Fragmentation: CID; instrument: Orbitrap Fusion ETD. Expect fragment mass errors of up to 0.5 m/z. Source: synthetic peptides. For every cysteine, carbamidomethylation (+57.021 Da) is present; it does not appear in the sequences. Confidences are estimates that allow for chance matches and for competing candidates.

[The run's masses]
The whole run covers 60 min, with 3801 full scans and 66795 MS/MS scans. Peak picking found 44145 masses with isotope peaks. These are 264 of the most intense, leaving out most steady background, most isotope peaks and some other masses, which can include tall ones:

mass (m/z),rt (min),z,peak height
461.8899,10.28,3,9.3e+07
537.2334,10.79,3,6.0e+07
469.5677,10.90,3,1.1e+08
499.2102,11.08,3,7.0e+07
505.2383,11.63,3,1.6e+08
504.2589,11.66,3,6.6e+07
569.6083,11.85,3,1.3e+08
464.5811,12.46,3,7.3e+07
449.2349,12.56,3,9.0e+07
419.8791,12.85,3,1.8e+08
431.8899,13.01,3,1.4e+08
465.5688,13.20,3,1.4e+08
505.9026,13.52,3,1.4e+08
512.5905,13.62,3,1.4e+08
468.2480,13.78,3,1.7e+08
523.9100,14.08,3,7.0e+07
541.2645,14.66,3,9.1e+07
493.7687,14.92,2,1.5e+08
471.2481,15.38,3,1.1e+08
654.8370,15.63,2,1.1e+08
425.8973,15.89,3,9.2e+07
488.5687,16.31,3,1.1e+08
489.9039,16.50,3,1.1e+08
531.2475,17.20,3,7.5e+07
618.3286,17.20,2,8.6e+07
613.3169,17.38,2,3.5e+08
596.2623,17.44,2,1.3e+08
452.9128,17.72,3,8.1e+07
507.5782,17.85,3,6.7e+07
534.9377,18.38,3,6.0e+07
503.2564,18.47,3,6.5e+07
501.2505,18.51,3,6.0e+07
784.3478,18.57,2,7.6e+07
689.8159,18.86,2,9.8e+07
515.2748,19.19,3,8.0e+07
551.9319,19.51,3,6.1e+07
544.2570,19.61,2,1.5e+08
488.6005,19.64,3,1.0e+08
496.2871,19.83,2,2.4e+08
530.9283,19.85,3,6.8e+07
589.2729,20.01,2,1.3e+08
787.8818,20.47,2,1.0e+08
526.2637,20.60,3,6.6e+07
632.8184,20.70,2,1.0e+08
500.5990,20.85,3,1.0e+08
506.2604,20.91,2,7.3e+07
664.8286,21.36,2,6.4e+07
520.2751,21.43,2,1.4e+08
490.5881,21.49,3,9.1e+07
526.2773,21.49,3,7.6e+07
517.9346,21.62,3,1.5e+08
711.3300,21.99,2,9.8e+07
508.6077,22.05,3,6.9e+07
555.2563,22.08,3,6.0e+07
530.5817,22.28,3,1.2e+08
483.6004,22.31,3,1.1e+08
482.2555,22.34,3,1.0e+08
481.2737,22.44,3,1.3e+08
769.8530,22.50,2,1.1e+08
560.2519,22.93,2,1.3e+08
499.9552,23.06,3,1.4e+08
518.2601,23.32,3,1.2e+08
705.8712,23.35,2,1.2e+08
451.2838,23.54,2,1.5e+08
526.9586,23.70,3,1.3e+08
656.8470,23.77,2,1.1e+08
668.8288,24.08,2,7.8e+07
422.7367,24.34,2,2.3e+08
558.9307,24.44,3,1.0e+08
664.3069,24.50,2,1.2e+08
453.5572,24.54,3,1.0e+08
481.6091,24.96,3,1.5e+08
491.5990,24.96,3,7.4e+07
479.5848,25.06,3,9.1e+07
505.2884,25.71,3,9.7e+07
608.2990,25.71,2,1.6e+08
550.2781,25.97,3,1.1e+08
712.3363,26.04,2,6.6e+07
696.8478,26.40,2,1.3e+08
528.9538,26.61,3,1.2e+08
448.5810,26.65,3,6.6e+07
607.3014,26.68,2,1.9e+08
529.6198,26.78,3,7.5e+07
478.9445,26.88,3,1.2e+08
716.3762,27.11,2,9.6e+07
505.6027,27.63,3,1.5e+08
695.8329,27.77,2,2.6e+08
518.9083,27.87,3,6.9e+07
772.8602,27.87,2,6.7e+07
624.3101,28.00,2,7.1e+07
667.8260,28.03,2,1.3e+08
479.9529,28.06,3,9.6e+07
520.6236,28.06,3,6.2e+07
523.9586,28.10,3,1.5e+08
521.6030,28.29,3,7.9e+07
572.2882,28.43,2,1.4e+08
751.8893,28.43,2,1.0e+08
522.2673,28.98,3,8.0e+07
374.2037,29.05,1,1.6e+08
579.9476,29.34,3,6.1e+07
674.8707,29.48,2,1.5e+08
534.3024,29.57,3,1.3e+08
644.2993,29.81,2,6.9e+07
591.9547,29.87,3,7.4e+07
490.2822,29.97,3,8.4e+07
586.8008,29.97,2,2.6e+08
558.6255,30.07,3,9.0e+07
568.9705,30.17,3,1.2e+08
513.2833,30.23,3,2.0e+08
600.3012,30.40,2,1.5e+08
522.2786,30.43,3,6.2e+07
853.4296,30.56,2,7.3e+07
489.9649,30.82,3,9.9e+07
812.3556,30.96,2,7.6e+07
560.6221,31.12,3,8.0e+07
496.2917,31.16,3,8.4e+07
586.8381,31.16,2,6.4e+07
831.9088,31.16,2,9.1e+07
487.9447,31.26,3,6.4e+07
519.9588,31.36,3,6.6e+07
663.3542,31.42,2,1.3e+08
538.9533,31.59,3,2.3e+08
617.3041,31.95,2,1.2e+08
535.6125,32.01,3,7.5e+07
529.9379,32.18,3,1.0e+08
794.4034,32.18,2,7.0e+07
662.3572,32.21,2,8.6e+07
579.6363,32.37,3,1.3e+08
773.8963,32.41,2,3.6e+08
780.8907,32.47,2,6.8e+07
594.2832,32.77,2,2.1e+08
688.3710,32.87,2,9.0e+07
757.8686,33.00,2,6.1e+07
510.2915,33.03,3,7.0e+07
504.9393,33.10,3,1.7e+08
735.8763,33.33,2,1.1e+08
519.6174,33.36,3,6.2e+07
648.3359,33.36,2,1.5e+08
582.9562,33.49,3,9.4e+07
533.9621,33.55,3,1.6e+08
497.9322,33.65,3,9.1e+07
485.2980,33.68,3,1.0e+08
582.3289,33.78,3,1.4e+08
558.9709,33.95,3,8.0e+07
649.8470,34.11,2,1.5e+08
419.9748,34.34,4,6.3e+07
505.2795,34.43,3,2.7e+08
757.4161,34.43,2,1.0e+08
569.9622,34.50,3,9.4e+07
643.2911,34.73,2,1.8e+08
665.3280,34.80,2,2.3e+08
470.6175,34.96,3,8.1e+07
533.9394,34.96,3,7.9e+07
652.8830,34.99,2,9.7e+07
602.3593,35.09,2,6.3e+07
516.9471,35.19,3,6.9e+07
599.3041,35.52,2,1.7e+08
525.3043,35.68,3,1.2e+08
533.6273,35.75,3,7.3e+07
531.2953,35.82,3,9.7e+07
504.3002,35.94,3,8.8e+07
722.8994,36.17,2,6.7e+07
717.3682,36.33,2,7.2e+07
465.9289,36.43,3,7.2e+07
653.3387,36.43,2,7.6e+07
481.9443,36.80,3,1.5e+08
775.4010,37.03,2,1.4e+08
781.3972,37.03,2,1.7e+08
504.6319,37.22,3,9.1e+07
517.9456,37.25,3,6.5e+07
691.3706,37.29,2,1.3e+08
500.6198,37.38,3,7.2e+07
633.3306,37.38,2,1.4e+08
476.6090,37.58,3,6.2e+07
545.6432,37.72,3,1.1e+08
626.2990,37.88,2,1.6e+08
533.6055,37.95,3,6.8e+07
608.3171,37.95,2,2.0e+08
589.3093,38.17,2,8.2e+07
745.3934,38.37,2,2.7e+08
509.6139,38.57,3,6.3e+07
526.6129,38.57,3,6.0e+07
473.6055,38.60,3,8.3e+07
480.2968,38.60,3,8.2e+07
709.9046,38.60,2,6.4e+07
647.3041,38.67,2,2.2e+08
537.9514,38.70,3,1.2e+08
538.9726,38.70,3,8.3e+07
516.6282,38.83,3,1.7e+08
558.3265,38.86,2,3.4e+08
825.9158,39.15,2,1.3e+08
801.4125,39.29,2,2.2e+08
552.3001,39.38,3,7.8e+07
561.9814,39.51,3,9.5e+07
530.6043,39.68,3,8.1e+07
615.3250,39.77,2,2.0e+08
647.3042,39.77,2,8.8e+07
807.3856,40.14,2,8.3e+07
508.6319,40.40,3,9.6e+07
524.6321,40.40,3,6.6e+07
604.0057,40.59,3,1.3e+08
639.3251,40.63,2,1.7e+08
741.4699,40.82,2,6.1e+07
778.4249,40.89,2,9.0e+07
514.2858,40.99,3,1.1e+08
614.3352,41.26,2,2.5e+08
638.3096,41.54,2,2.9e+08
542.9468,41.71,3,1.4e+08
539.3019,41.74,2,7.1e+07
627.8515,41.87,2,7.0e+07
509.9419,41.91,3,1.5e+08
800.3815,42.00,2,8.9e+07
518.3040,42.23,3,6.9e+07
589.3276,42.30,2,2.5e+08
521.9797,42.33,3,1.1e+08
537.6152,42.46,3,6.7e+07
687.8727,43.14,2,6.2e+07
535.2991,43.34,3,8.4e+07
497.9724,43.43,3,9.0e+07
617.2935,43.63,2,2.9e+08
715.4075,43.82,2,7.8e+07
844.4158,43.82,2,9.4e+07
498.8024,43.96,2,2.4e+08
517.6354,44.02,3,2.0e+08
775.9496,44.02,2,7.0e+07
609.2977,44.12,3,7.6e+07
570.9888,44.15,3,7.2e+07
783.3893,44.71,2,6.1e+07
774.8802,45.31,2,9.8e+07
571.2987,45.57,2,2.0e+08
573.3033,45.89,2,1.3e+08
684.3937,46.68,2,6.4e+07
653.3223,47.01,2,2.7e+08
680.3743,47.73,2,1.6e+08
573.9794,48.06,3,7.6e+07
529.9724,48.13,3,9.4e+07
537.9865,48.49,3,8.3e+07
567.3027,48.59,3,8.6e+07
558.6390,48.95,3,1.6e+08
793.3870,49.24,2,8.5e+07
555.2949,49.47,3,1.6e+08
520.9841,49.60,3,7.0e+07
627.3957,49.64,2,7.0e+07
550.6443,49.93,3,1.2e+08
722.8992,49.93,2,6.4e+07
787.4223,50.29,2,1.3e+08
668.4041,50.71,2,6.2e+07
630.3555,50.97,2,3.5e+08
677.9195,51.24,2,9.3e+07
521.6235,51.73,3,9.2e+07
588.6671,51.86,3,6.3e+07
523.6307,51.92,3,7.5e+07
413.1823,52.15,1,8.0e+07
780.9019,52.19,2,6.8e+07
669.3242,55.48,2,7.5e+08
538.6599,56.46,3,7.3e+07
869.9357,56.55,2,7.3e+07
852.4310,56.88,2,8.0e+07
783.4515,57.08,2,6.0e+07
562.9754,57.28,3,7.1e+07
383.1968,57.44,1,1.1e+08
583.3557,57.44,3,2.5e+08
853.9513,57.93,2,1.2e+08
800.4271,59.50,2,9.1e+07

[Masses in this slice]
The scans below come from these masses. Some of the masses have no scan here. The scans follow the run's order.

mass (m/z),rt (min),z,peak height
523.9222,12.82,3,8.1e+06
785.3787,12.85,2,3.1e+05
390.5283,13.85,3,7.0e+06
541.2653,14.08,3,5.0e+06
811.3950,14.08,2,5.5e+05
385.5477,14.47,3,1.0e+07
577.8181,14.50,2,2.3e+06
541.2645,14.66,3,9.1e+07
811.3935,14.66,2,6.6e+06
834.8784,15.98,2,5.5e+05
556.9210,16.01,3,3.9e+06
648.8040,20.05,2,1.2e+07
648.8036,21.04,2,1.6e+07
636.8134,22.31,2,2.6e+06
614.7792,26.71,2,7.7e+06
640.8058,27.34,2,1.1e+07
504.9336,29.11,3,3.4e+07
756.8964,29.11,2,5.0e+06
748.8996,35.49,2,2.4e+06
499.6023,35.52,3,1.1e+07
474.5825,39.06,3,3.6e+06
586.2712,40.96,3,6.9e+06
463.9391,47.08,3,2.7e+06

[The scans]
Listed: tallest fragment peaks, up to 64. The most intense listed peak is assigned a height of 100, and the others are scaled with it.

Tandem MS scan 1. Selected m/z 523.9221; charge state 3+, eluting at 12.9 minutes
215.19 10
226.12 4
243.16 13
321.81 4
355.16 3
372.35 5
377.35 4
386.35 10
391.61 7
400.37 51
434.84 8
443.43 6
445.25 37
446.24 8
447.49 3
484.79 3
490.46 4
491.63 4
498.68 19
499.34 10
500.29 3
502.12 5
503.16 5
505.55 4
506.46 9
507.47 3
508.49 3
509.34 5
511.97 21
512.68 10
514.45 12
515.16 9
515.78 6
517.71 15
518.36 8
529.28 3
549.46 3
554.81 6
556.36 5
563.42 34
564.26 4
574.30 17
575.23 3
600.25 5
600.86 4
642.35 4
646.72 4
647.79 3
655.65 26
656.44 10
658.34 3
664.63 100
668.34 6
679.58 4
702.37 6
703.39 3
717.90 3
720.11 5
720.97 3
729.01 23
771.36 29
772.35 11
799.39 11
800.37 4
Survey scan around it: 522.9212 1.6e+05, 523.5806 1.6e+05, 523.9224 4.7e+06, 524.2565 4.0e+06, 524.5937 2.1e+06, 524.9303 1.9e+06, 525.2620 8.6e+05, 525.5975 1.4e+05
Leading candidate: LEQRDEPQEPSNK
P(correct): 99%
Other candidates: n/a
Matched peaks:
| m/z | ion |
|---|---|
| 445.25 | y4 |
| 574.30 | y5 +E |
| 702.37 | y6 +Q |
| 799.39 | y7 +P |
| 400.37 | y7(2+) |
| 600.25 | y10(2+) +RDE |
| 664.63 | y11(2+) +Q |
| 729.01 | y12(2+) +E |
| 243.16 | b2 +LE |
| 642.35 | b5 +QRD |
| 771.36 | b6 +E |
| 386.35 | b6(2+) |
| 434.84 | b7(2+) +P |
| 498.68 | b8(2+) +Q |
| 563.42 | b9(2+) +E |
| 215.19 | a2 |
| 655.65 | b11(2+) or y11-H2O(2+) |
| 446.24 | y4 M+1 |
| 575.23 | y5 M+1 |
| 703.39 | y6 M+1 |
| 772.35 | b6 M+1 |
| 800.37 | y7 M+1 |

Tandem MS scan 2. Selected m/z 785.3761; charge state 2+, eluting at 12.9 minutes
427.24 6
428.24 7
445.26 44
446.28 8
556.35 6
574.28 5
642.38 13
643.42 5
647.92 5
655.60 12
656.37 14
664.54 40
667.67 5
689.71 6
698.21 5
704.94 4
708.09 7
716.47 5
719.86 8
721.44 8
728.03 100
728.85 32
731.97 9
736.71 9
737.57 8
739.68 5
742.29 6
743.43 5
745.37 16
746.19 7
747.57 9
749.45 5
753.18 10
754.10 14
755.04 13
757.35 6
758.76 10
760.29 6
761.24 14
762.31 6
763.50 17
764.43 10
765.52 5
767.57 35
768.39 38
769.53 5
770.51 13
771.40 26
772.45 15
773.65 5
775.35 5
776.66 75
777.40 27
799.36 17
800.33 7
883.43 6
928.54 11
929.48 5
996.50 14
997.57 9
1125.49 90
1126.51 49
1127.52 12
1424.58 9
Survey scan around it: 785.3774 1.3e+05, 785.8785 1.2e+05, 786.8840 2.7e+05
Same neutral mass as scan 1, in a different charge state and at about the same time. The peaks in common include that scan's b5, b6, y4, y5, y7 and y11(2+).
Leading candidate: LEQRDEPQEPSNK
P(correct): 99%
Other candidates: n/a
Matched peaks:
| m/z | ion |
|---|---|
| 445.26 | y4 |
| 574.28 | y5 +E |
| 799.36 | y7 +PQ |
| 928.54 | y8 +E |
| 664.54 | y11(2+) +QRD |
| 642.38 | b5 |
| 771.40 | b6 +E |
| 996.50 | b8 +PQ |
| 1125.49 | b9 +E |
| 427.24 | y4-H2O |
| 428.24 | y4-NH3 |
| 556.35 | y5-H2O |
| 719.86 | y12-H2O(2+) |
| 655.60 | b11(2+) or y11-H2O(2+) |
| 776.66 | precursor-H2O(2+) |
| 446.28 | y4 M+1 |
| 643.42 | b5 M+1 |
| 772.45 | b6 M+1 |
| 800.33 | y7 M+1 |
| 929.48 | y8 M+1 |
| 997.57 | b8 M+1 |
| 1126.51 | b9 M+1 |

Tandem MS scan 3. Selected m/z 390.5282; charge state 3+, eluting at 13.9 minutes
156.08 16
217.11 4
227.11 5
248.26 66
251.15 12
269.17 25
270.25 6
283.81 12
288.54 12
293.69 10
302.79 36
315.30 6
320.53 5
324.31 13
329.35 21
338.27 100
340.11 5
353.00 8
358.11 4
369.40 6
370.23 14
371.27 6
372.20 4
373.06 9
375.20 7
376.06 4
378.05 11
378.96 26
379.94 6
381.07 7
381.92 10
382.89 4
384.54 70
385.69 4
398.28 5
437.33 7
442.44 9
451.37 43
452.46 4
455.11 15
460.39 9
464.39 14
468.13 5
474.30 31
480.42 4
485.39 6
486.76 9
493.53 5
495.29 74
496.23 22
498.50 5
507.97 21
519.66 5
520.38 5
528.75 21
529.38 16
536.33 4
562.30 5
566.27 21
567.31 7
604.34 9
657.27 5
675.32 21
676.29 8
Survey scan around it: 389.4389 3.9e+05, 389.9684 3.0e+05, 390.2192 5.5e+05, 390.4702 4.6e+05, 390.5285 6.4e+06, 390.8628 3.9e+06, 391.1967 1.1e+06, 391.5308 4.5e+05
Leading candidate: LHHSEAPELH
P(correct): 99%
Other candidates: n/a
Matched peaks:
| m/z | ion |
|---|---|
| 156.08 | y1 +H |
| 269.17 | y2 +L |
| 398.28 | y3 +E |
| 495.29 | y4 +P |
| 248.26 | y4(2+) |
| 566.27 | y5 +A |
| 283.81 | y5(2+) |
| 460.39 | y8(2+) +HSE |
| 528.75 | y9(2+) +H |
| 251.15 | b2 +LH |
| 604.34 | b5 +HSE |
| 302.79 | b5(2+) |
| 675.32 | b6 +A |
| 338.27 | b6(2+) |
| 451.37 | b8(2+) +PE |
| 507.97 | b9(2+) +L |
| 370.23 | b3-H2O |
| 293.69 | b5-H2O(2+) |
| 657.27 | b6-H2O |
| 329.35 | b6-H2O(2+) |
| 442.44 | b8-H2O(2+) |
| 384.54 | precursor-H2O(3+) |
| 496.23 | y4 M+1 |
| 567.31 | y5 M+1 |
| 676.29 | b6 M+1 |

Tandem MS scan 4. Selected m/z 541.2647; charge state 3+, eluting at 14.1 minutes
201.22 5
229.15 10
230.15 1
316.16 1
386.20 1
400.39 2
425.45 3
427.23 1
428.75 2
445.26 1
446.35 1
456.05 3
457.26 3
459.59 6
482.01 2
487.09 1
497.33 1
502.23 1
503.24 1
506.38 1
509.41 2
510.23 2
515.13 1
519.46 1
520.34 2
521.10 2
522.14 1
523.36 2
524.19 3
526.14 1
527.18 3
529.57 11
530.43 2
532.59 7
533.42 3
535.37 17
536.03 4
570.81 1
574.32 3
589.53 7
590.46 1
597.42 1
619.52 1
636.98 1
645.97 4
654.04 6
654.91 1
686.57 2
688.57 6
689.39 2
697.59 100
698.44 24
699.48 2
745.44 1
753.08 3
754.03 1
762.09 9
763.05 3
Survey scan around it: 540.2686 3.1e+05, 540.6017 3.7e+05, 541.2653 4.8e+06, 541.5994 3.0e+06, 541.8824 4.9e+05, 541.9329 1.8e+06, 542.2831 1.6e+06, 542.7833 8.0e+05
Leading candidate: VESESQLSSERSQR
P(correct): 99%
Other candidates: n/a
Matched peaks:
| m/z | ion |
|---|---|
| 425.45 | y7(2+) |
| 482.01 | y8(2+) +L |
| 589.53 | y10(2+) +SQ |
| 654.04 | y11(2+) +E |
| 697.59 | y12(2+) +S |
| 762.09 | y13(2+) +E |
| 229.15 | b2 +VE |
| 201.22 | a2 |
| 535.37 | precursor-H2O(3+) |

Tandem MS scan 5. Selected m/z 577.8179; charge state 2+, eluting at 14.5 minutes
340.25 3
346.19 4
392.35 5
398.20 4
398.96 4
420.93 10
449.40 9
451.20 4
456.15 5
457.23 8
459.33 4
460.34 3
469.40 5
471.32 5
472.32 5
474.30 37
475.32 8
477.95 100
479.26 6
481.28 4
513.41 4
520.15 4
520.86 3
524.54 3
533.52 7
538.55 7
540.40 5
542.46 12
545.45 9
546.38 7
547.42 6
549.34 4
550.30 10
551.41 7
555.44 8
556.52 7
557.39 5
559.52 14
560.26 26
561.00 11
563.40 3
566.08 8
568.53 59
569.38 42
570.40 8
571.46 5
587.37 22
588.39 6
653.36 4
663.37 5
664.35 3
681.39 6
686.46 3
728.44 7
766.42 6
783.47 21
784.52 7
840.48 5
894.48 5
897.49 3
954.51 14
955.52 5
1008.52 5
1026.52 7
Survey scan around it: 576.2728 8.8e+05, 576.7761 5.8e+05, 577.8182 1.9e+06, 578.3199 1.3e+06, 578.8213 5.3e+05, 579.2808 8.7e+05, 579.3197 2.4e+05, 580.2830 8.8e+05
Leading candidate: AEGGGPVLGRNK
P(correct): 99%
Other candidates: n/a
Matched peaks:
| m/z | ion |
|---|---|
| 474.30 | y4 |
| 587.37 | y5 +L |
| 686.46 | y6 +V |
| 783.47 | y7 +P |
| 840.48 | y8 +G |
| 420.93 | y8(2+) |
| 897.49 | y9 +G |
| 449.40 | y9(2+) |
| 954.51 | y10 +G |
| 477.95 | y10(2+) |
| 542.46 | y11(2+) +E |
| 681.39 | b8 |
| 894.48 | b10 +GR |
| 1008.52 | b11 +N |
| 457.23 | y4-NH3 |
| 766.42 | y7-NH3 |
| 451.20 | b6-H2O |
| 550.30 | b7-H2O |
| 663.37 | b8-H2O |
| 653.36 | a8 |
| 568.53 | precursor-H2O(2+) |
| 475.32 | y4 M+1 |
| 588.39 | y5 M+1 |
| 784.52 | y7 M+1 |
| 955.52 | y10 M+1 |

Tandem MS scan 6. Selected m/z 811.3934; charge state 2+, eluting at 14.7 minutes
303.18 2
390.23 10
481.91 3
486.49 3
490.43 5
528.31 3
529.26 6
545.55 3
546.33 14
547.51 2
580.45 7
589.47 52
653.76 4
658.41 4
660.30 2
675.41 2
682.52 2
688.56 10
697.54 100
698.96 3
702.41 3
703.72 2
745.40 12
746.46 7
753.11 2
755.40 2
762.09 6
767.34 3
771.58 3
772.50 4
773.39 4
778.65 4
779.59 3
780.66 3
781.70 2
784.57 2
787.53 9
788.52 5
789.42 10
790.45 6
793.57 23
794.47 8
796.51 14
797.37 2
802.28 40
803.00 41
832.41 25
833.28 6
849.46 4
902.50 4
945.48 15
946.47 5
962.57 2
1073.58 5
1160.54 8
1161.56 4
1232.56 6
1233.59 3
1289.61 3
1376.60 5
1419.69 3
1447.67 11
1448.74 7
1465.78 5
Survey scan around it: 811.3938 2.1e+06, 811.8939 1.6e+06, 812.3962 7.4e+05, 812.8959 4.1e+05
Same neutral mass as scan 4, in a different charge state. Recurring here: scan 4's y8(2+), y10(2+) and y12(2+).
Leading candidate: VESESQLSSERSQR
P(correct): 99%
Other candidates: n/a
Matched peaks:
| m/z | ion |
|---|---|
| 303.18 | y2 +QR |
| 390.23 | y3 +S |
| 546.33 | y4 +R |
| 675.41 | y5 +E |
| 849.46 | y7 +SS |
| 962.57 | y8 +L |
| 481.91 | y8(2+) |
| 589.47 | y10(2+) +SQ |
| 697.54 | y12(2+) +SE |
| 660.30 | b6 |
| 773.39 | b7 +L |
| 1232.56 | b11 |
| 1447.67 | b13 +SQ |
| 528.31 | y4-H2O |
| 529.26 | y4-NH3 |
| 658.41 | y5-NH3 |
| 945.48 | y8-NH3 |
| 1073.58 | y9-NH3 |
| 1160.54 | y10-NH3 |
| 1289.61 | y11-NH3 |
| 1376.60 | y12-NH3 |
| 688.56 | y12-H2O(2+) |
| 755.40 | b7-H2O |
| 1419.69 | a13 |
| 745.40 | y6-NH3 or a7 |
| 832.41 | y7-NH3 or a8 |
| 802.28 | precursor-H2O(2+) |
| 547.51 | y4 M+1 |
| 946.47 | y8-NH3 M+1 |
| 1161.56 | y10-NH3 M+1 |
| 1233.59 | b11 M+1 |
| 1448.74 | b13 M+1 |

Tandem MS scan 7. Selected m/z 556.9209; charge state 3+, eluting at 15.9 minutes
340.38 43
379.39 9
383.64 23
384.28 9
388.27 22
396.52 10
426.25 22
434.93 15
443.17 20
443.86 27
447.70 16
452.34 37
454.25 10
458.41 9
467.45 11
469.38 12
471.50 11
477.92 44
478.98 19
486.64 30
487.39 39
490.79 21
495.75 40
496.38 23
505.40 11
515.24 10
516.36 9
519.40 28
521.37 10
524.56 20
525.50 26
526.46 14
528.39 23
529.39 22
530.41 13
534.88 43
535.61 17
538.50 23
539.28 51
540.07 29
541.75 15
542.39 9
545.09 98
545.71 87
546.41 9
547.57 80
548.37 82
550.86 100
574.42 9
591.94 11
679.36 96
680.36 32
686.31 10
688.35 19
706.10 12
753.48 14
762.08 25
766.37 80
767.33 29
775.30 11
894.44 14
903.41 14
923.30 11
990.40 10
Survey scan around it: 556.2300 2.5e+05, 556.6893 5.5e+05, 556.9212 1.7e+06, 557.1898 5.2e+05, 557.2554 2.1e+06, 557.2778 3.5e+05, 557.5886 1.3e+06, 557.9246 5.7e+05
Leading candidate: KMEGQNSQSPQCFK
P(correct): 99%
Other candidates: n/a
Matched peaks:
| m/z | ion |
|---|---|
| 454.25 | y3 +CFK |
| 679.36 | y5 +PQ |
| 340.38 | y5(2+) |
| 766.37 | y6 +S |
| 894.44 | y7 +Q |
| 447.70 | y7(2+) |
| 548.37 | y9(2+) +NS |
| 775.30 | b7 |
| 388.27 | b7(2+) |
| 903.41 | b8 +Q |
| 452.34 | b8(2+) |
| 990.40 | b9 +S |
| 495.75 | b9(2+) |
| 688.35 | b6 or b12(2+) |
| 762.08 | b13(2+) or y13-H2O(2+) |
| 550.86 | precursor-H2O(3+) |
| 680.36 | y5 M+1 |
| 767.33 | y6 M+1 |

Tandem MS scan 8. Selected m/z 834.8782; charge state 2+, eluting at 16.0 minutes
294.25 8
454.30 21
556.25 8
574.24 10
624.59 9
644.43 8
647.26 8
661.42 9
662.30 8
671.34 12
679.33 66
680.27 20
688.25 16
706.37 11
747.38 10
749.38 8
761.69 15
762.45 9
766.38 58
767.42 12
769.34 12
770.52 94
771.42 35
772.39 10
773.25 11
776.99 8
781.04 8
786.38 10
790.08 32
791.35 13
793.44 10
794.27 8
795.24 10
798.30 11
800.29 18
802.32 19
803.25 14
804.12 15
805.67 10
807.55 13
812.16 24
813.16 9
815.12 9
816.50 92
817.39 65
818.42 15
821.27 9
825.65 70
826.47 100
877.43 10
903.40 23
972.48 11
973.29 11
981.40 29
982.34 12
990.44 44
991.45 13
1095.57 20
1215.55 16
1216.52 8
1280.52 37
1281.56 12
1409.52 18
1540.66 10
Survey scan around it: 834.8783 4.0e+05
The same neutral mass as scan 7, in a different charge state and at about the same time. Shared peaks include scan 7's b8, b9, y3, y5 and y6.
Leading candidate: KMEGQNSQSPQCFK
P(correct): 99%
Other candidates: n/a
Matched peaks:
| m/z | ion |
|---|---|
| 294.25 | y2 +FK |
| 454.30 | y3 +C |
| 679.33 | y5 +PQ |
| 766.38 | y6 +S |
| 981.40 | y8 +SQ |
| 1095.57 | y9 +N |
| 1280.52 | y11 +GQ |
| 1409.52 | y12 +E |
| 1540.66 | y13 +M |
| 574.24 | b5 |
| 688.25 | b6 +N |
| 903.40 | b8 +SQ |
| 990.44 | b9 +S |
| 1215.55 | b11 +PQ |
| 661.42 | y5-H2O |
| 749.38 | y6-NH3 |
| 877.43 | y7-NH3 |
| 556.25 | b5-H2O |
| 671.34 | b6-NH3 |
| 972.48 | b9-H2O |
| 973.29 | b9-NH3 |
| 747.38 | a7 |
| 825.65 | precursor-H2O(2+) |
| 680.27 | y5 M+1 |
| 767.42 | y6 M+1 |
| 982.34 | y8 M+1 |
| 991.45 | b9 M+1 |
| 1216.52 | b11 M+1 |
| 1281.56 | y11 M+1 |

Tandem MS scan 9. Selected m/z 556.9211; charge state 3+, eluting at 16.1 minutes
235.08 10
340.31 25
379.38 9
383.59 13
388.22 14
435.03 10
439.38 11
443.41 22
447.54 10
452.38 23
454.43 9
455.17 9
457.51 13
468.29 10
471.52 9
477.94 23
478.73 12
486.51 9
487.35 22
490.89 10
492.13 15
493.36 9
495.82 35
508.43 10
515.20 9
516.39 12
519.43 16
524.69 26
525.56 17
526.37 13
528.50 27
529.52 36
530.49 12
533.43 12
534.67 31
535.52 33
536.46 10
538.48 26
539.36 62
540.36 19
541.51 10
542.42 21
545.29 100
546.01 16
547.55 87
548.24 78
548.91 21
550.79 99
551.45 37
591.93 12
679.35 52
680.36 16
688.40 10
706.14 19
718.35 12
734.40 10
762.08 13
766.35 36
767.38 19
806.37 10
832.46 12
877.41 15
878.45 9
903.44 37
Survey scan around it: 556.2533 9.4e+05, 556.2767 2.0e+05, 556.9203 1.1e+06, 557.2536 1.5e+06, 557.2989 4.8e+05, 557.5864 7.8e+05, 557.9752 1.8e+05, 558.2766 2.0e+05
Same neutral mass as scan 8, in a different charge state and at about the same time. The peaks in common include scan 8's b8, y3, y5 and y6.
Leading candidate: KMEGQNSQSPQCFK
P(correct): 99%
Other candidates: n/a
Matched peaks:
| m/z | ion |
|---|---|
| 454.43 | y3 +CFK |
| 679.35 | y5 +PQ |
| 766.35 | y6 +S |
| 548.24 | y9(2+) +NSQ |
| 388.22 | b7(2+) |
| 903.44 | b8 +Q |
| 452.38 | b8(2+) |
| 495.82 | b9(2+) +S |
| 688.40 | b6 or b12(2+) |
| 762.08 | b13(2+) or y13-H2O(2+) |
| 680.36 | y5 M+1 |
| 767.38 | y6 M+1 |

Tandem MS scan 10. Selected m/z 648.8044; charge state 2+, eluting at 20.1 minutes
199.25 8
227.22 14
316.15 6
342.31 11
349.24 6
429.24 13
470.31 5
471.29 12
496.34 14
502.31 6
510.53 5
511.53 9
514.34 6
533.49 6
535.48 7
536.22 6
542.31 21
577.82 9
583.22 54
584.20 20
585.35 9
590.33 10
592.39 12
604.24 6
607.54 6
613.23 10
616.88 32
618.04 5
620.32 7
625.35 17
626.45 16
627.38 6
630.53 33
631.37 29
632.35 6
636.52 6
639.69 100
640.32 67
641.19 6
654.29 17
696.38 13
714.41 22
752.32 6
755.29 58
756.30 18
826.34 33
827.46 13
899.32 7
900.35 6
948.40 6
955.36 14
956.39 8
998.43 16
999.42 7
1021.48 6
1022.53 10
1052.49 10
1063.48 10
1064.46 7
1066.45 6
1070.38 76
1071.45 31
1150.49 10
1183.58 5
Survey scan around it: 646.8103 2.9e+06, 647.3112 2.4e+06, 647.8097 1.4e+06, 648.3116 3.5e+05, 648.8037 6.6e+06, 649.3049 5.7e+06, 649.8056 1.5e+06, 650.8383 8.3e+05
Leading candidate: LLDEATASM[Oxidation]DSK
P(correct): 99%
Other candidates: n/a
Matched peaks:
| m/z | ion |
|---|---|
| 349.24 | y3 +DSK |
| 496.34 | y4 +M[Oxidation] |
| 583.22 | y5 +S |
| 654.29 | y6 +A |
| 755.29 | y7 +T |
| 826.34 | y8 +A |
| 955.36 | y9 +E |
| 1070.38 | y10 +D |
| 1183.58 | y11 +L |
| 592.39 | y11(2+) |
| 227.22 | b2 +LL |
| 342.31 | b3 +D |
| 471.29 | b4 +E |
| 542.31 | b5 +A |
| 714.41 | b7 +TA |
| 948.40 | b9 +SM[Oxidation] |
| 1063.48 | b10 +D |
| 1150.49 | b11 +S |
| 1052.49 | y10-H2O |
| 625.35 | b6-H2O |
| 696.38 | b7-H2O |
| 199.25 | a2 |
| 514.34 | a5 |
| 639.69 | precursor-H2O(2+) |
| 584.20 | y5 M+1 |
| 756.30 | y7 M+1 |
| 827.46 | y8 M+1 |
| 956.39 | y9 M+1 |
| 1064.46 | b10 M+1 |
| 1071.45 | y10 M+1 |

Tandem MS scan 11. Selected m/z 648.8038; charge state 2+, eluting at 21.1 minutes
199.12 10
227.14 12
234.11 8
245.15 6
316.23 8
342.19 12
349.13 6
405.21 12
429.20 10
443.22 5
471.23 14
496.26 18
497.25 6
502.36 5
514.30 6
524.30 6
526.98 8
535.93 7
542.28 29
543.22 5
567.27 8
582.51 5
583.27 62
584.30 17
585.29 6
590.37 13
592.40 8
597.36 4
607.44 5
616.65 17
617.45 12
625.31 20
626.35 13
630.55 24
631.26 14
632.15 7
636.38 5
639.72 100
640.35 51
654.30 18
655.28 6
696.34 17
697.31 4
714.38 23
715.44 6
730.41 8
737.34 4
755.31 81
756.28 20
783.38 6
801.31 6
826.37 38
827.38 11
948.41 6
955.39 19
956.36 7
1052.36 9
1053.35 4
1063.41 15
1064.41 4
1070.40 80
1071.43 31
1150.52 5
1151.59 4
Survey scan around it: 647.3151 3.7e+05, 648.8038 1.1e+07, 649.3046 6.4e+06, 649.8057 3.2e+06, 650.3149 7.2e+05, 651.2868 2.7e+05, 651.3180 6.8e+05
The same precursor as scan 10. Recurring here: that scan's y4, y5, y6, y7, y8, y9, y10 and y11(2+).
Leading candidate: LLDEATASM[Oxidation]DSK
P(correct): 99%
Other candidates: n/a
Matched peaks:
| m/z | ion |
|---|---|
| 234.11 | y2 +SK |
| 349.13 | y3 +D |
| 496.26 | y4 +M[Oxidation] |
| 583.27 | y5 +S |
| 654.30 | y6 +A |
| 755.31 | y7 +T |
| 826.37 | y8 +A |
| 955.39 | y9 +E |
| 1070.40 | y10 +D |
| 535.93 | y10(2+) |
| 592.40 | y11(2+) +L |
| 227.14 | b2 +LL |
| 342.19 | b3 +D |
| 471.23 | b4 +E |
| 542.28 | b5 +A |
| 714.38 | b7 +TA |
| 801.31 | b8 +S |
| 948.41 | b9 +M[Oxidation] |
| 1063.41 | b10 +D |
| 1150.52 | b11 +S |
| 636.38 | y6-H2O |
| 737.34 | y7-H2O |
| 1052.36 | y10-H2O |
| 524.30 | b5-H2O |
| 625.31 | b6-H2O |
| 696.34 | b7-H2O |
| 783.38 | b8-H2O |
| 199.12 | a2 |
| 443.22 | a4 |
| 514.30 | a5 |
| 639.72 | precursor-H2O(2+) |
| 497.25 | y4 M+1 |
| 543.22 | b5 M+1 |
| 584.30 | y5 M+1 |
| 655.28 | y6 M+1 |
| 697.31 | b7-H2O M+1 |
| 715.44 | b7 M+1 |
| 756.28 | y7 M+1 |
| 827.38 | y8 M+1 |
| 956.36 | y9 M+1 |
| 1064.41 | b10 M+1 |
| 1071.43 | y10 M+1 |
| 1151.59 | b11 M+1 |

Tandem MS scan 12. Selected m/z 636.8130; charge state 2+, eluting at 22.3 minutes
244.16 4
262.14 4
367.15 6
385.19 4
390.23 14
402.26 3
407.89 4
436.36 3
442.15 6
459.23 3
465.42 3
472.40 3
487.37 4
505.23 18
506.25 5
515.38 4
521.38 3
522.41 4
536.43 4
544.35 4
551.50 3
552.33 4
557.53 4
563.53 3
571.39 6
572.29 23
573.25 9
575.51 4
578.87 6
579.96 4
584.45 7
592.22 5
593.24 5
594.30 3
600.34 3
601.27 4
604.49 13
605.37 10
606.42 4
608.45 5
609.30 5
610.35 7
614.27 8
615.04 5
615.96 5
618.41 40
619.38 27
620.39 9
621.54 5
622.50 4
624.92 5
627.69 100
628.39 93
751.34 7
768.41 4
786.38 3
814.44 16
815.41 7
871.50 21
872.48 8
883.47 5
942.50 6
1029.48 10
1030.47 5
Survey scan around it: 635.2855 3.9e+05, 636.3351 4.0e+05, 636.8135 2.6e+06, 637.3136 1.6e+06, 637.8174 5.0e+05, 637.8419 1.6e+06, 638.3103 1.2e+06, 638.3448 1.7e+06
Leading candidate: QDSAGPVLDGARS
P(correct): 99%
Other candidates: n/a
Matched peaks:
| m/z | ion |
|---|---|
| 262.14 | y2 +RS |
| 390.23 | y4 +GA |
| 505.23 | y5 +D |
| 618.41 | y6 +L |
| 814.44 | y8 +PV |
| 871.50 | y9 +G |
| 942.50 | y10 +A |
| 1029.48 | y11 +S |
| 402.26 | b4 |
| 459.23 | b5 +G |
| 768.41 | b8 +PVL |
| 883.47 | b9 +D |
| 600.34 | y6-H2O |
| 601.27 | y6-NH3 |
| 385.19 | b4-NH3 |
| 442.15 | b5-NH3 |
| 751.34 | b8-NH3 |
| 627.69 | precursor-H2O(2+) |
| 506.25 | y5 M+1 |
| 815.41 | y8 M+1 |
| 872.48 | y9 M+1 |
| 1030.47 | y11 M+1 |

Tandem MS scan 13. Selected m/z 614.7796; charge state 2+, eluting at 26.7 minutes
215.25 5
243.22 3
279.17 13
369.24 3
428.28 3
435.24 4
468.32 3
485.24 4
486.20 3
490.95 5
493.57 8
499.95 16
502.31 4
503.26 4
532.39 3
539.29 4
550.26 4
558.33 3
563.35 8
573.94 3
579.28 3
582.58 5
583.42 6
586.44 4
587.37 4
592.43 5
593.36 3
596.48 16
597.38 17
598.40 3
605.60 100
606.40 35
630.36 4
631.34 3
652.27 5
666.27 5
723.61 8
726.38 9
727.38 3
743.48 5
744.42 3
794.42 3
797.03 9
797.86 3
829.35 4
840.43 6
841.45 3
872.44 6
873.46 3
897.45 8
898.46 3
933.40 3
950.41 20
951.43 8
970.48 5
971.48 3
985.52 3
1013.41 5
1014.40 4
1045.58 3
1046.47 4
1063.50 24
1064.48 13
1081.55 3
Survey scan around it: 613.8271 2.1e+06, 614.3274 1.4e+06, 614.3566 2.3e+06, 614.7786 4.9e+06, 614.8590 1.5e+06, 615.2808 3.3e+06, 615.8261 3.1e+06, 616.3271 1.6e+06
Leading candidate: DDTGNYKGVLM[Oxidation]
P(correct): 99%
Other candidates: n/a
Matched peaks:
| m/z | ion |
|---|---|
| 279.17 | y2 +LM[Oxidation] |
| 435.24 | y4 +GV |
| 563.35 | y5 +K |
| 726.38 | y6 +Y |
| 840.43 | y7 +N |
| 897.45 | y8 +G |
| 499.95 | y9(2+) +T |
| 666.27 | b6 |
| 794.42 | b7 +K |
| 950.41 | b9 +GV |
| 1063.50 | b10 +L |
| 485.24 | b5-H2O |
| 933.40 | b9-NH3 |
| 1045.58 | b10-H2O |
| 1046.47 | b10-NH3 |
| 605.60 | precursor-H2O(2+) |
| 727.38 | y6 M+1 |
| 841.45 | y7 M+1 |
| 898.46 | y8 M+1 |
| 951.43 | b9 M+1 |
| 1064.48 | b10 M+1 |

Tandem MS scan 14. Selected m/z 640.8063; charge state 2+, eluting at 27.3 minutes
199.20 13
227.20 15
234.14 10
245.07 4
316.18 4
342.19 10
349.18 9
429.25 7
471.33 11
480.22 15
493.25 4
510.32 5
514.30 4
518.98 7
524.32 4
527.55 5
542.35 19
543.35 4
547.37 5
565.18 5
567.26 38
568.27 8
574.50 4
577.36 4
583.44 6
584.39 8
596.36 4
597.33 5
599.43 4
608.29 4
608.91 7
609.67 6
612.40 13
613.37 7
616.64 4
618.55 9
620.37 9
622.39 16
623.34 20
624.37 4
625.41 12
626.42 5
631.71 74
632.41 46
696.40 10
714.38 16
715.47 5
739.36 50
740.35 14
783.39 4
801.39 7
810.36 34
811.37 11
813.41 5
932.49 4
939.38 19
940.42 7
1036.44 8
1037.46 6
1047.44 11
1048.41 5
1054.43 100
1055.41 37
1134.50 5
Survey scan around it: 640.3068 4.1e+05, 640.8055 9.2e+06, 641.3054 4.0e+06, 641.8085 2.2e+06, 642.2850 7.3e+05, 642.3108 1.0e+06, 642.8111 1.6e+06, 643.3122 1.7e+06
Relative to scan 11, the neutral mass is about 16.00 Da lighter. Recurring here: that scan's b2, b3, b4, b5, b7, b8, y2 and y3. Moved by the same mass: that scan's b9 to 932.49, b10 to 1047.44, b11 to 1134.50, y4 to 480.22, y5 to 567.26.
Leading candidate: LLDEATASMDSK
P(correct): 99%
Other candidates: n/a
Matched peaks:
| m/z | ion |
|---|---|
| 234.14 | y2 +SK |
| 349.18 | y3 +D |
| 480.22 | y4 +M |
| 567.26 | y5 +S |
| 739.36 | y7 +TA |
| 810.36 | y8 +A |
| 939.38 | y9 +E |
| 1054.43 | y10 +D |
| 584.39 | y11(2+) +L |
| 227.20 | b2 +LL |
| 342.19 | b3 +D |
| 471.33 | b4 +E |
| 542.35 | b5 +A |
| 714.38 | b7 +TA |
| 801.39 | b8 +S |
| 932.49 | b9 +M |
| 1047.44 | b10 +D |
| 1134.50 | b11 +S |
| 620.37 | y6-H2O |
| 1036.44 | y10-H2O |
| 524.32 | b5-H2O |
| 625.41 | b6-H2O |
| 696.40 | b7-H2O |
| 783.39 | b8-H2O |
| 199.20 | a2 |
| 514.30 | a5 |
| 631.71 | precursor-H2O(2+) |
| 543.35 | b5 M+1 |
| 568.27 | y5 M+1 |
| 626.42 | b6-H2O M+1 |
| 715.47 | b7 M+1 |
| 740.35 | y7 M+1 |
| 811.37 | y8 M+1 |
| 940.42 | y9 M+1 |
| 1048.41 | b10 M+1 |
| 1055.41 | y10 M+1 |

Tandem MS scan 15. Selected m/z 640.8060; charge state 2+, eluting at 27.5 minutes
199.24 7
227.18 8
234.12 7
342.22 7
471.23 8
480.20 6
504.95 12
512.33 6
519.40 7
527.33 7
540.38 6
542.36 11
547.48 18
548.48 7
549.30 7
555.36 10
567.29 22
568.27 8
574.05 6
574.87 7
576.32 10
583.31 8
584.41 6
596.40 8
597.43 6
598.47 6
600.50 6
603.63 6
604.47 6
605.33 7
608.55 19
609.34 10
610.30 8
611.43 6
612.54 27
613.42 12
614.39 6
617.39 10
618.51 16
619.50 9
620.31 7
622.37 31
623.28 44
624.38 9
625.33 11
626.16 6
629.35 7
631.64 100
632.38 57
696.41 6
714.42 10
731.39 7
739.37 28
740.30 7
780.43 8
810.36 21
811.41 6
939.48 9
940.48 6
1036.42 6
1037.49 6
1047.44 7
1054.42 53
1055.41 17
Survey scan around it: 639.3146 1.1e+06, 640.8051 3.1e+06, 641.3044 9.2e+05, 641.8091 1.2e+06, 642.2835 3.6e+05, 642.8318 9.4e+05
The same precursor as scan 14 and at about the same time. Recurring here: scan 14's b10, y2, y4, y5, y7, y8, y9 and y10.
Leading candidate: LLDEATASMDSK
P(correct): 99%
Other candidates: n/a
Matched peaks:
| m/z | ion |
|---|---|
| 234.12 | y2 +SK |
| 480.20 | y4 +MD |
| 567.29 | y5 +S |
| 739.37 | y7 +TA |
| 810.36 | y8 +A |
| 939.48 | y9 +E |
| 1054.42 | y10 +D |
| 227.18 | b2 +LL |
| 342.22 | b3 +D |
| 471.23 | b4 +E |
| 542.36 | b5 +A |
| 714.42 | b7 +TA |
| 1047.44 | b10 +SMD |
| 549.30 | y5-H2O |
| 1036.42 | y10-H2O |
| 625.33 | b6-H2O |
| 696.41 | b7-H2O |
| 199.24 | a2 |
| 631.64 | precursor-H2O(2+) |
| 568.27 | y5 M+1 |
| 740.30 | y7 M+1 |
| 811.41 | y8 M+1 |
| 940.48 | y9 M+1 |
| 1055.41 | y10 M+1 |

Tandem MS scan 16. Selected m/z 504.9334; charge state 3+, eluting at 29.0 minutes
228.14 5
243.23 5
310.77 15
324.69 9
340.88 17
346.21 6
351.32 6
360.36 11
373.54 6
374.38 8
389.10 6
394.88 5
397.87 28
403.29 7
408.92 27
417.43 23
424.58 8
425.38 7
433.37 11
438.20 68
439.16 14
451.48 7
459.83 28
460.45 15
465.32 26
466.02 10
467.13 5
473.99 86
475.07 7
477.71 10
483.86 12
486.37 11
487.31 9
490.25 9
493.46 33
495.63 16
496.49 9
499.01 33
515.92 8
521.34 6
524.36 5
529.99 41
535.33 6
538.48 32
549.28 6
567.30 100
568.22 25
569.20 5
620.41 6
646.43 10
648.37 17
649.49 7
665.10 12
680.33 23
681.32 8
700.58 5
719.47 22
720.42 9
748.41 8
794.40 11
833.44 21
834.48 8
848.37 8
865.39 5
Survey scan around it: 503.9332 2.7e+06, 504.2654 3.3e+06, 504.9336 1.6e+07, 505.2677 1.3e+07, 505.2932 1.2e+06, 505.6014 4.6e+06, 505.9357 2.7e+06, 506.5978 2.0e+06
Leading candidate: LVHNALANLESM[Oxidation]GK
P(correct): 99%
Other candidates: n/a
Matched peaks:
| m/z | ion |
|---|---|
| 438.20 | y4 |
| 567.30 | y5 +E |
| 680.33 | y6 +L |
| 340.88 | y6(2+) |
| 794.40 | y7 +N |
| 397.87 | y7(2+) |
| 865.39 | y8 +A |
| 433.37 | y8(2+) |
| 700.58 | y13(2+) |
| 535.33 | b5 |
| 648.37 | b6 +L |
| 324.69 | b6(2+) |
| 719.47 | b7 +A |
| 360.36 | b7(2+) |
| 833.44 | b8 +N |
| 417.43 | b8(2+) |
| 473.99 | b9(2+) +L |
| 538.48 | b10(2+) +E |
| 549.28 | y5-H2O |
| 848.37 | y8-NH3 |
| 646.43 | b12-H2O(2+) |
| 620.41 | a6 |
| 499.01 | precursor-H2O(3+) |
| 439.16 | y4 M+1 |
| 568.22 | y5 M+1 |
| 649.49 | b6 M+1 |
| 681.32 | y6 M+1 |
| 720.42 | b7 M+1 |
| 834.48 | b8 M+1 |

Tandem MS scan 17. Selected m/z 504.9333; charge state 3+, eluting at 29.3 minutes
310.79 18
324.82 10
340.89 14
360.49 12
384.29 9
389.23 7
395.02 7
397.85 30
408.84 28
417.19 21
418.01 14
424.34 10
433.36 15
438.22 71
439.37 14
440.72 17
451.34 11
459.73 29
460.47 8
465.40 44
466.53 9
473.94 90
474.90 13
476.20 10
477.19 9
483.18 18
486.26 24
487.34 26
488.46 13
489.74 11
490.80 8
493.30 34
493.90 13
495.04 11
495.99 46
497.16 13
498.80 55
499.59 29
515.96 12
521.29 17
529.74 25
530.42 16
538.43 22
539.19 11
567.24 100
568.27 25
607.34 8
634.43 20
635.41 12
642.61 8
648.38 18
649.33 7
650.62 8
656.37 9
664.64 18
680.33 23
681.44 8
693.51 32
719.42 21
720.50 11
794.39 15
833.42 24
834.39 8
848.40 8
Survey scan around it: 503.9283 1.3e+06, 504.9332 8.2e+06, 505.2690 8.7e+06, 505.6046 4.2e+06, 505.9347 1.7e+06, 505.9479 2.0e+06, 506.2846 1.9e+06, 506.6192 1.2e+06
Same precursor as scan 16 and at about the same time. Shared peaks include scan 16's b9(2+), b10(2+), y4, y5, y6, y7, y7(2+) and y8(2+).
Leading candidate: LVHNALANLESM[Oxidation]GK
P(correct): 99%
Other candidates: n/a
Matched peaks:
| m/z | ion |
|---|---|
| 438.22 | y4 |
| 567.24 | y5 +E |
| 680.33 | y6 +L |
| 794.39 | y7 +N |
| 397.85 | y7(2+) |
| 433.36 | y8(2+) +A |
| 489.74 | y9(2+) +L |
| 648.38 | b6 |
| 324.82 | b6(2+) |
| 719.42 | b7 +A |
| 360.49 | b7(2+) |
| 833.42 | b8 +N |
| 417.19 | b8(2+) |
| 473.94 | b9(2+) +L |
| 538.43 | b10(2+) +E |
| 439.37 | y4 M+1 |
| 568.27 | y5 M+1 |
| 649.33 | b6 M+1 |
| 681.44 | y6 M+1 |
| 720.50 | b7 M+1 |
| 834.39 | b8 M+1 |

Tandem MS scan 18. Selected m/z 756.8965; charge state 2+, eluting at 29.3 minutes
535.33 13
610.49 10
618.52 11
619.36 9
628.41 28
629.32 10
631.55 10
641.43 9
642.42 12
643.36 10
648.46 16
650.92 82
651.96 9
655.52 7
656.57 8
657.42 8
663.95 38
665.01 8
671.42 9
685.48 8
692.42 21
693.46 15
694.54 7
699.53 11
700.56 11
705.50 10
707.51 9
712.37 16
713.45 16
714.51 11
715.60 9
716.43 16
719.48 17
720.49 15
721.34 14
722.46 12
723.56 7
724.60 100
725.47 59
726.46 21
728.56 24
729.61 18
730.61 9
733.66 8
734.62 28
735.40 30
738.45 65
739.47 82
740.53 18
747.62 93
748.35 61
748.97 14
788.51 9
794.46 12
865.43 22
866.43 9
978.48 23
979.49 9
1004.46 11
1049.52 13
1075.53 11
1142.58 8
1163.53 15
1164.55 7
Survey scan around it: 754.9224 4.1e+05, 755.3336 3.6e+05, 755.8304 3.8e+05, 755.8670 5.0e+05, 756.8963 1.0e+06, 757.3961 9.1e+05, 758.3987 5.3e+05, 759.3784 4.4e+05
The same neutral mass as scan 16, at another charge and at about the same time. The peaks in common include scan 16's b5, b6, b7, y7, y8 and y13(2+).
Leading candidate: LVHNALANLESM[Oxidation]GK
P(correct): 99%
Other candidates: n/a
Matched peaks:
| m/z | ion |
|---|---|
| 794.46 | y7 |
| 865.43 | y8 +A |
| 978.48 | y9 +L |
| 1049.52 | y10 +A |
| 1163.53 | y11 +N |
| 650.92 | y12(2+) +H |
| 700.56 | y13(2+) +V |
| 535.33 | b5 |
| 648.46 | b6 +L |
| 719.48 | b7 +A |
| 1075.53 | b10 +NLE |
| 655.52 | b12(2+) +SM[Oxidation] |
| 747.62 | precursor-H2O(2+) |
| 866.43 | y8 M+1 |
| 979.49 | y9 M+1 |
| 1164.55 | y11 M+1 |

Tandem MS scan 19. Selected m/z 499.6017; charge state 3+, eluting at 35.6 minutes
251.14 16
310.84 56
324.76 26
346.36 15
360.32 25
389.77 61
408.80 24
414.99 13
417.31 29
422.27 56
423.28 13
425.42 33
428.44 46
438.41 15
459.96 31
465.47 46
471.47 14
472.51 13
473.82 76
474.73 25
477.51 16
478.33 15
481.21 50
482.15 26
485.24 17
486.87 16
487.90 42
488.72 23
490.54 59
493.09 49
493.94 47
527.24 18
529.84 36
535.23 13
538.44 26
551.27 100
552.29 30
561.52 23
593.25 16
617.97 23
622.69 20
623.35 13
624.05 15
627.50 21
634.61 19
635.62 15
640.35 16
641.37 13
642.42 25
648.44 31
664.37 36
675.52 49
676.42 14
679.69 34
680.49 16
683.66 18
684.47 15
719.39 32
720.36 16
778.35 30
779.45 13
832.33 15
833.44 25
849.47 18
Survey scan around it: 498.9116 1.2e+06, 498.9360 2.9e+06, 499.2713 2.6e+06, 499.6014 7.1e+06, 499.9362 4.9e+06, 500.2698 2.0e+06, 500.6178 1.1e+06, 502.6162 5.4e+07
Relative to scan 17, the neutral mass is about 15.99 Da lighter. The peaks in common include that scan's b6, b6(2+), b7, b7(2+), b8, b8(2+), b9(2+) and b10(2+). Moved by the same mass, divided by the ion's charge: that scan's y4 to 422.27, y5 to 551.27, y6 to 664.37, y7 to 778.35, y7(2+) to 389.77.
Leading candidate: LVHNALANLESMGK
P(correct): 99%
Other candidates: n/a
Matched peaks:
| m/z | ion |
|---|---|
| 422.27 | y4 |
| 551.27 | y5 +E |
| 664.37 | y6 +L |
| 778.35 | y7 +N |
| 389.77 | y7(2+) |
| 849.47 | y8 +A |
| 425.42 | y8(2+) |
| 535.23 | b5 |
| 648.44 | b6 +L |
| 324.76 | b6(2+) |
| 719.39 | b7 +A |
| 360.32 | b7(2+) |
| 833.44 | b8 +N |
| 417.31 | b8(2+) |
| 473.82 | b9(2+) +L |
| 538.44 | b10(2+) +E |
| 423.28 | y4 M+1 |
| 552.29 | y5 M+1 |
| 720.36 | b7 M+1 |
| 779.45 | y7 M+1 |

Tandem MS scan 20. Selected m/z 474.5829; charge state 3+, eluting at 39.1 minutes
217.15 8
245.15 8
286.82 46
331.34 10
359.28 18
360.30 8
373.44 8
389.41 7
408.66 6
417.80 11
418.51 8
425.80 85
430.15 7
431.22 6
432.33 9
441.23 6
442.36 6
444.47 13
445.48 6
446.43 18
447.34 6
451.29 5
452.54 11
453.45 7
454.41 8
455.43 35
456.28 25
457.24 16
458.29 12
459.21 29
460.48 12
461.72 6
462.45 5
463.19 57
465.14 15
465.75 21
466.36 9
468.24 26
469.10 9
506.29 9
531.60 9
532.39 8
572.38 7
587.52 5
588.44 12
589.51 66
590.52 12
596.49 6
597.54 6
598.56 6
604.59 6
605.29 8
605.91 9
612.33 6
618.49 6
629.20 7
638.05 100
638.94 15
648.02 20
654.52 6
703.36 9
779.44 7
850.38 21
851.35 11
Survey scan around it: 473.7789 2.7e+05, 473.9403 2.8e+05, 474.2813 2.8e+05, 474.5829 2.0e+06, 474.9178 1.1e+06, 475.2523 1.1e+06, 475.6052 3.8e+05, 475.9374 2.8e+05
Leading candidate: FPDVEFDIKSPK
P(correct): 99%
Other candidates: n/a
Matched peaks:
| m/z | ion |
|---|---|
| 331.34 | y3 +SPK |
| 572.38 | y5 +IK |
| 286.82 | y5(2+) |
| 417.80 | y7(2+) +FD |
| 589.51 | y10(2+) +DVE |
| 638.05 | y11(2+) +P |
| 245.15 | b2 +FP |
| 588.44 | b5 +DVE |
| 850.38 | b7 +FD |
| 359.28 | b6-H2O(2+) |
| 217.15 | a2 |
| 425.80 | b7(2+) or y11(3+) |
| 459.21 | y4 or b4 |
| 851.35 | b7 M+1 |

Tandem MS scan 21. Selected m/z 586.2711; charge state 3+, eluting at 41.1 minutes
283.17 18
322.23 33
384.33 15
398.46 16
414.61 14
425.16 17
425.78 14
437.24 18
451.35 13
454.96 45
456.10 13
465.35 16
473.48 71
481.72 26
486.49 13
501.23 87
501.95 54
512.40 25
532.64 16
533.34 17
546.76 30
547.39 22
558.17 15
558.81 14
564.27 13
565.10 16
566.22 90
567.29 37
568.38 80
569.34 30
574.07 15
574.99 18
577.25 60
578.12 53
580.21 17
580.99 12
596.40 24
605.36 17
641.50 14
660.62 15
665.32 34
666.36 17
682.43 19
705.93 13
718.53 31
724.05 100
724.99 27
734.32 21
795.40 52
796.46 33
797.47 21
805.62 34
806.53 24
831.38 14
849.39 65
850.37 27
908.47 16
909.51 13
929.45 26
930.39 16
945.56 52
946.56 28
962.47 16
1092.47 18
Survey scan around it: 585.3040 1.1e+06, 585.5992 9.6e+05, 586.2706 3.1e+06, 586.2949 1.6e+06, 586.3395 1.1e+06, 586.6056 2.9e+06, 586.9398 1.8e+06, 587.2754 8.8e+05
Leading candidate: DAYENTTIDNLCSIK
P(correct): 90%
Other candidates: n/a
Matched peaks:
| m/z | ion |
|---|---|
| 734.32 | y6 |
| 849.39 | y7 +D |
| 425.16 | y7(2+) |
| 962.47 | y8 +I |
| 481.72 | y8(2+) |
| 532.64 | y9(2+) +T |
| 795.40 | b7 |
| 398.46 | b7(2+) |
| 908.47 | b8 +I |
| 454.96 | b8(2+) |
| 512.40 | b9(2+) +D |
| 705.93 | b12(2+) +NLC |
| 805.62 | b14(2+) +SI |
| 322.23 | a3 |
| 796.46 | b7 M+1 |
| 850.37 | y7 M+1 |

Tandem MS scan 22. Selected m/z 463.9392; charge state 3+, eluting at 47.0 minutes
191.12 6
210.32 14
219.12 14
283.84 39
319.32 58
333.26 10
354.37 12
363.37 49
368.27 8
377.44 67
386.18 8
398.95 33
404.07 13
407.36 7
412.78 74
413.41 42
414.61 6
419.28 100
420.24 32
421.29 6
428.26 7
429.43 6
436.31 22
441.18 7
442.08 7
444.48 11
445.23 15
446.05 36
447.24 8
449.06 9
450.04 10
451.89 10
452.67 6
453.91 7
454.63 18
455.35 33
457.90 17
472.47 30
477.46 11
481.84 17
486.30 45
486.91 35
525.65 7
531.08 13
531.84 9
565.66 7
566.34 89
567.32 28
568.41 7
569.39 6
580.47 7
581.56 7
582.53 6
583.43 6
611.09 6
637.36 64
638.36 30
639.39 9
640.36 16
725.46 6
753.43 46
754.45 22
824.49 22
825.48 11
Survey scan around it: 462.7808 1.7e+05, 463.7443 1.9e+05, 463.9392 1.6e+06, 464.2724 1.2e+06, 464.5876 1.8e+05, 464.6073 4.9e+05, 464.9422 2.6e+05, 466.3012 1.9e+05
Leading candidate: ILLQPTSSISTTK at M+1
P(correct): 90%
Other candidates: n/a
Matched peaks:
| m/z | ion |
|---|---|
| 436.31 | y4 |
| 824.49 | y8 |
| 412.78 | y8(2+) |
| 525.65 | y10(2+) +QP |
| 753.43 | b7 |
| 377.44 | b7(2+) |
| 477.46 | b9(2+) +SI |
| 368.27 | b7-H2O(2+) |
| 457.90 | precursor-H2O(3+) |
| 754.45 | b7 M+1 |
| 825.48 | y8 M+1 |

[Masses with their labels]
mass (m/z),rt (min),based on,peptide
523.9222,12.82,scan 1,LEQRDEPQEPSNK
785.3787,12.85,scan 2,LEQRDEPQEPSNK
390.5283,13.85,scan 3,LHHSEAPELH
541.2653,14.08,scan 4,VESESQLSSERSQR
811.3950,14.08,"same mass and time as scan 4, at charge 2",VESESQLSSERSQR
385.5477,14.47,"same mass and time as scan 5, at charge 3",AEGGGPVLGRNK
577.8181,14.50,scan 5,AEGGGPVLGRNK
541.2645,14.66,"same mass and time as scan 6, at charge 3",VESESQLSSERSQR
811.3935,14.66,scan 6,VESESQLSSERSQR
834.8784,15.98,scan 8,KMEGQNSQSPQCFK
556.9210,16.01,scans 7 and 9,KMEGQNSQSPQCFK
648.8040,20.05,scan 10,LLDEATASM[Oxidation]DSK
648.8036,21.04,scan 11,LLDEATASM[Oxidation]DSK
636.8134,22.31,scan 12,QDSAGPVLDGARS
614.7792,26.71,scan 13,DDTGNYKGVLM[Oxidation]
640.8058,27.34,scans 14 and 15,LLDEATASMDSK
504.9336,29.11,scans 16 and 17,LVHNALANLESM[Oxidation]GK
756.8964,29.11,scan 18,LVHNALANLESM[Oxidation]GK
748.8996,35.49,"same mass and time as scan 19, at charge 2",LVHNALANLESMGK
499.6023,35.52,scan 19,LVHNALANLESMGK
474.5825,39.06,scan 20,FPDVEFDIKSPK
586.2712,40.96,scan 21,DAYENTTIDNLCSIK
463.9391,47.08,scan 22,ILLQPTSSISTTK at M+1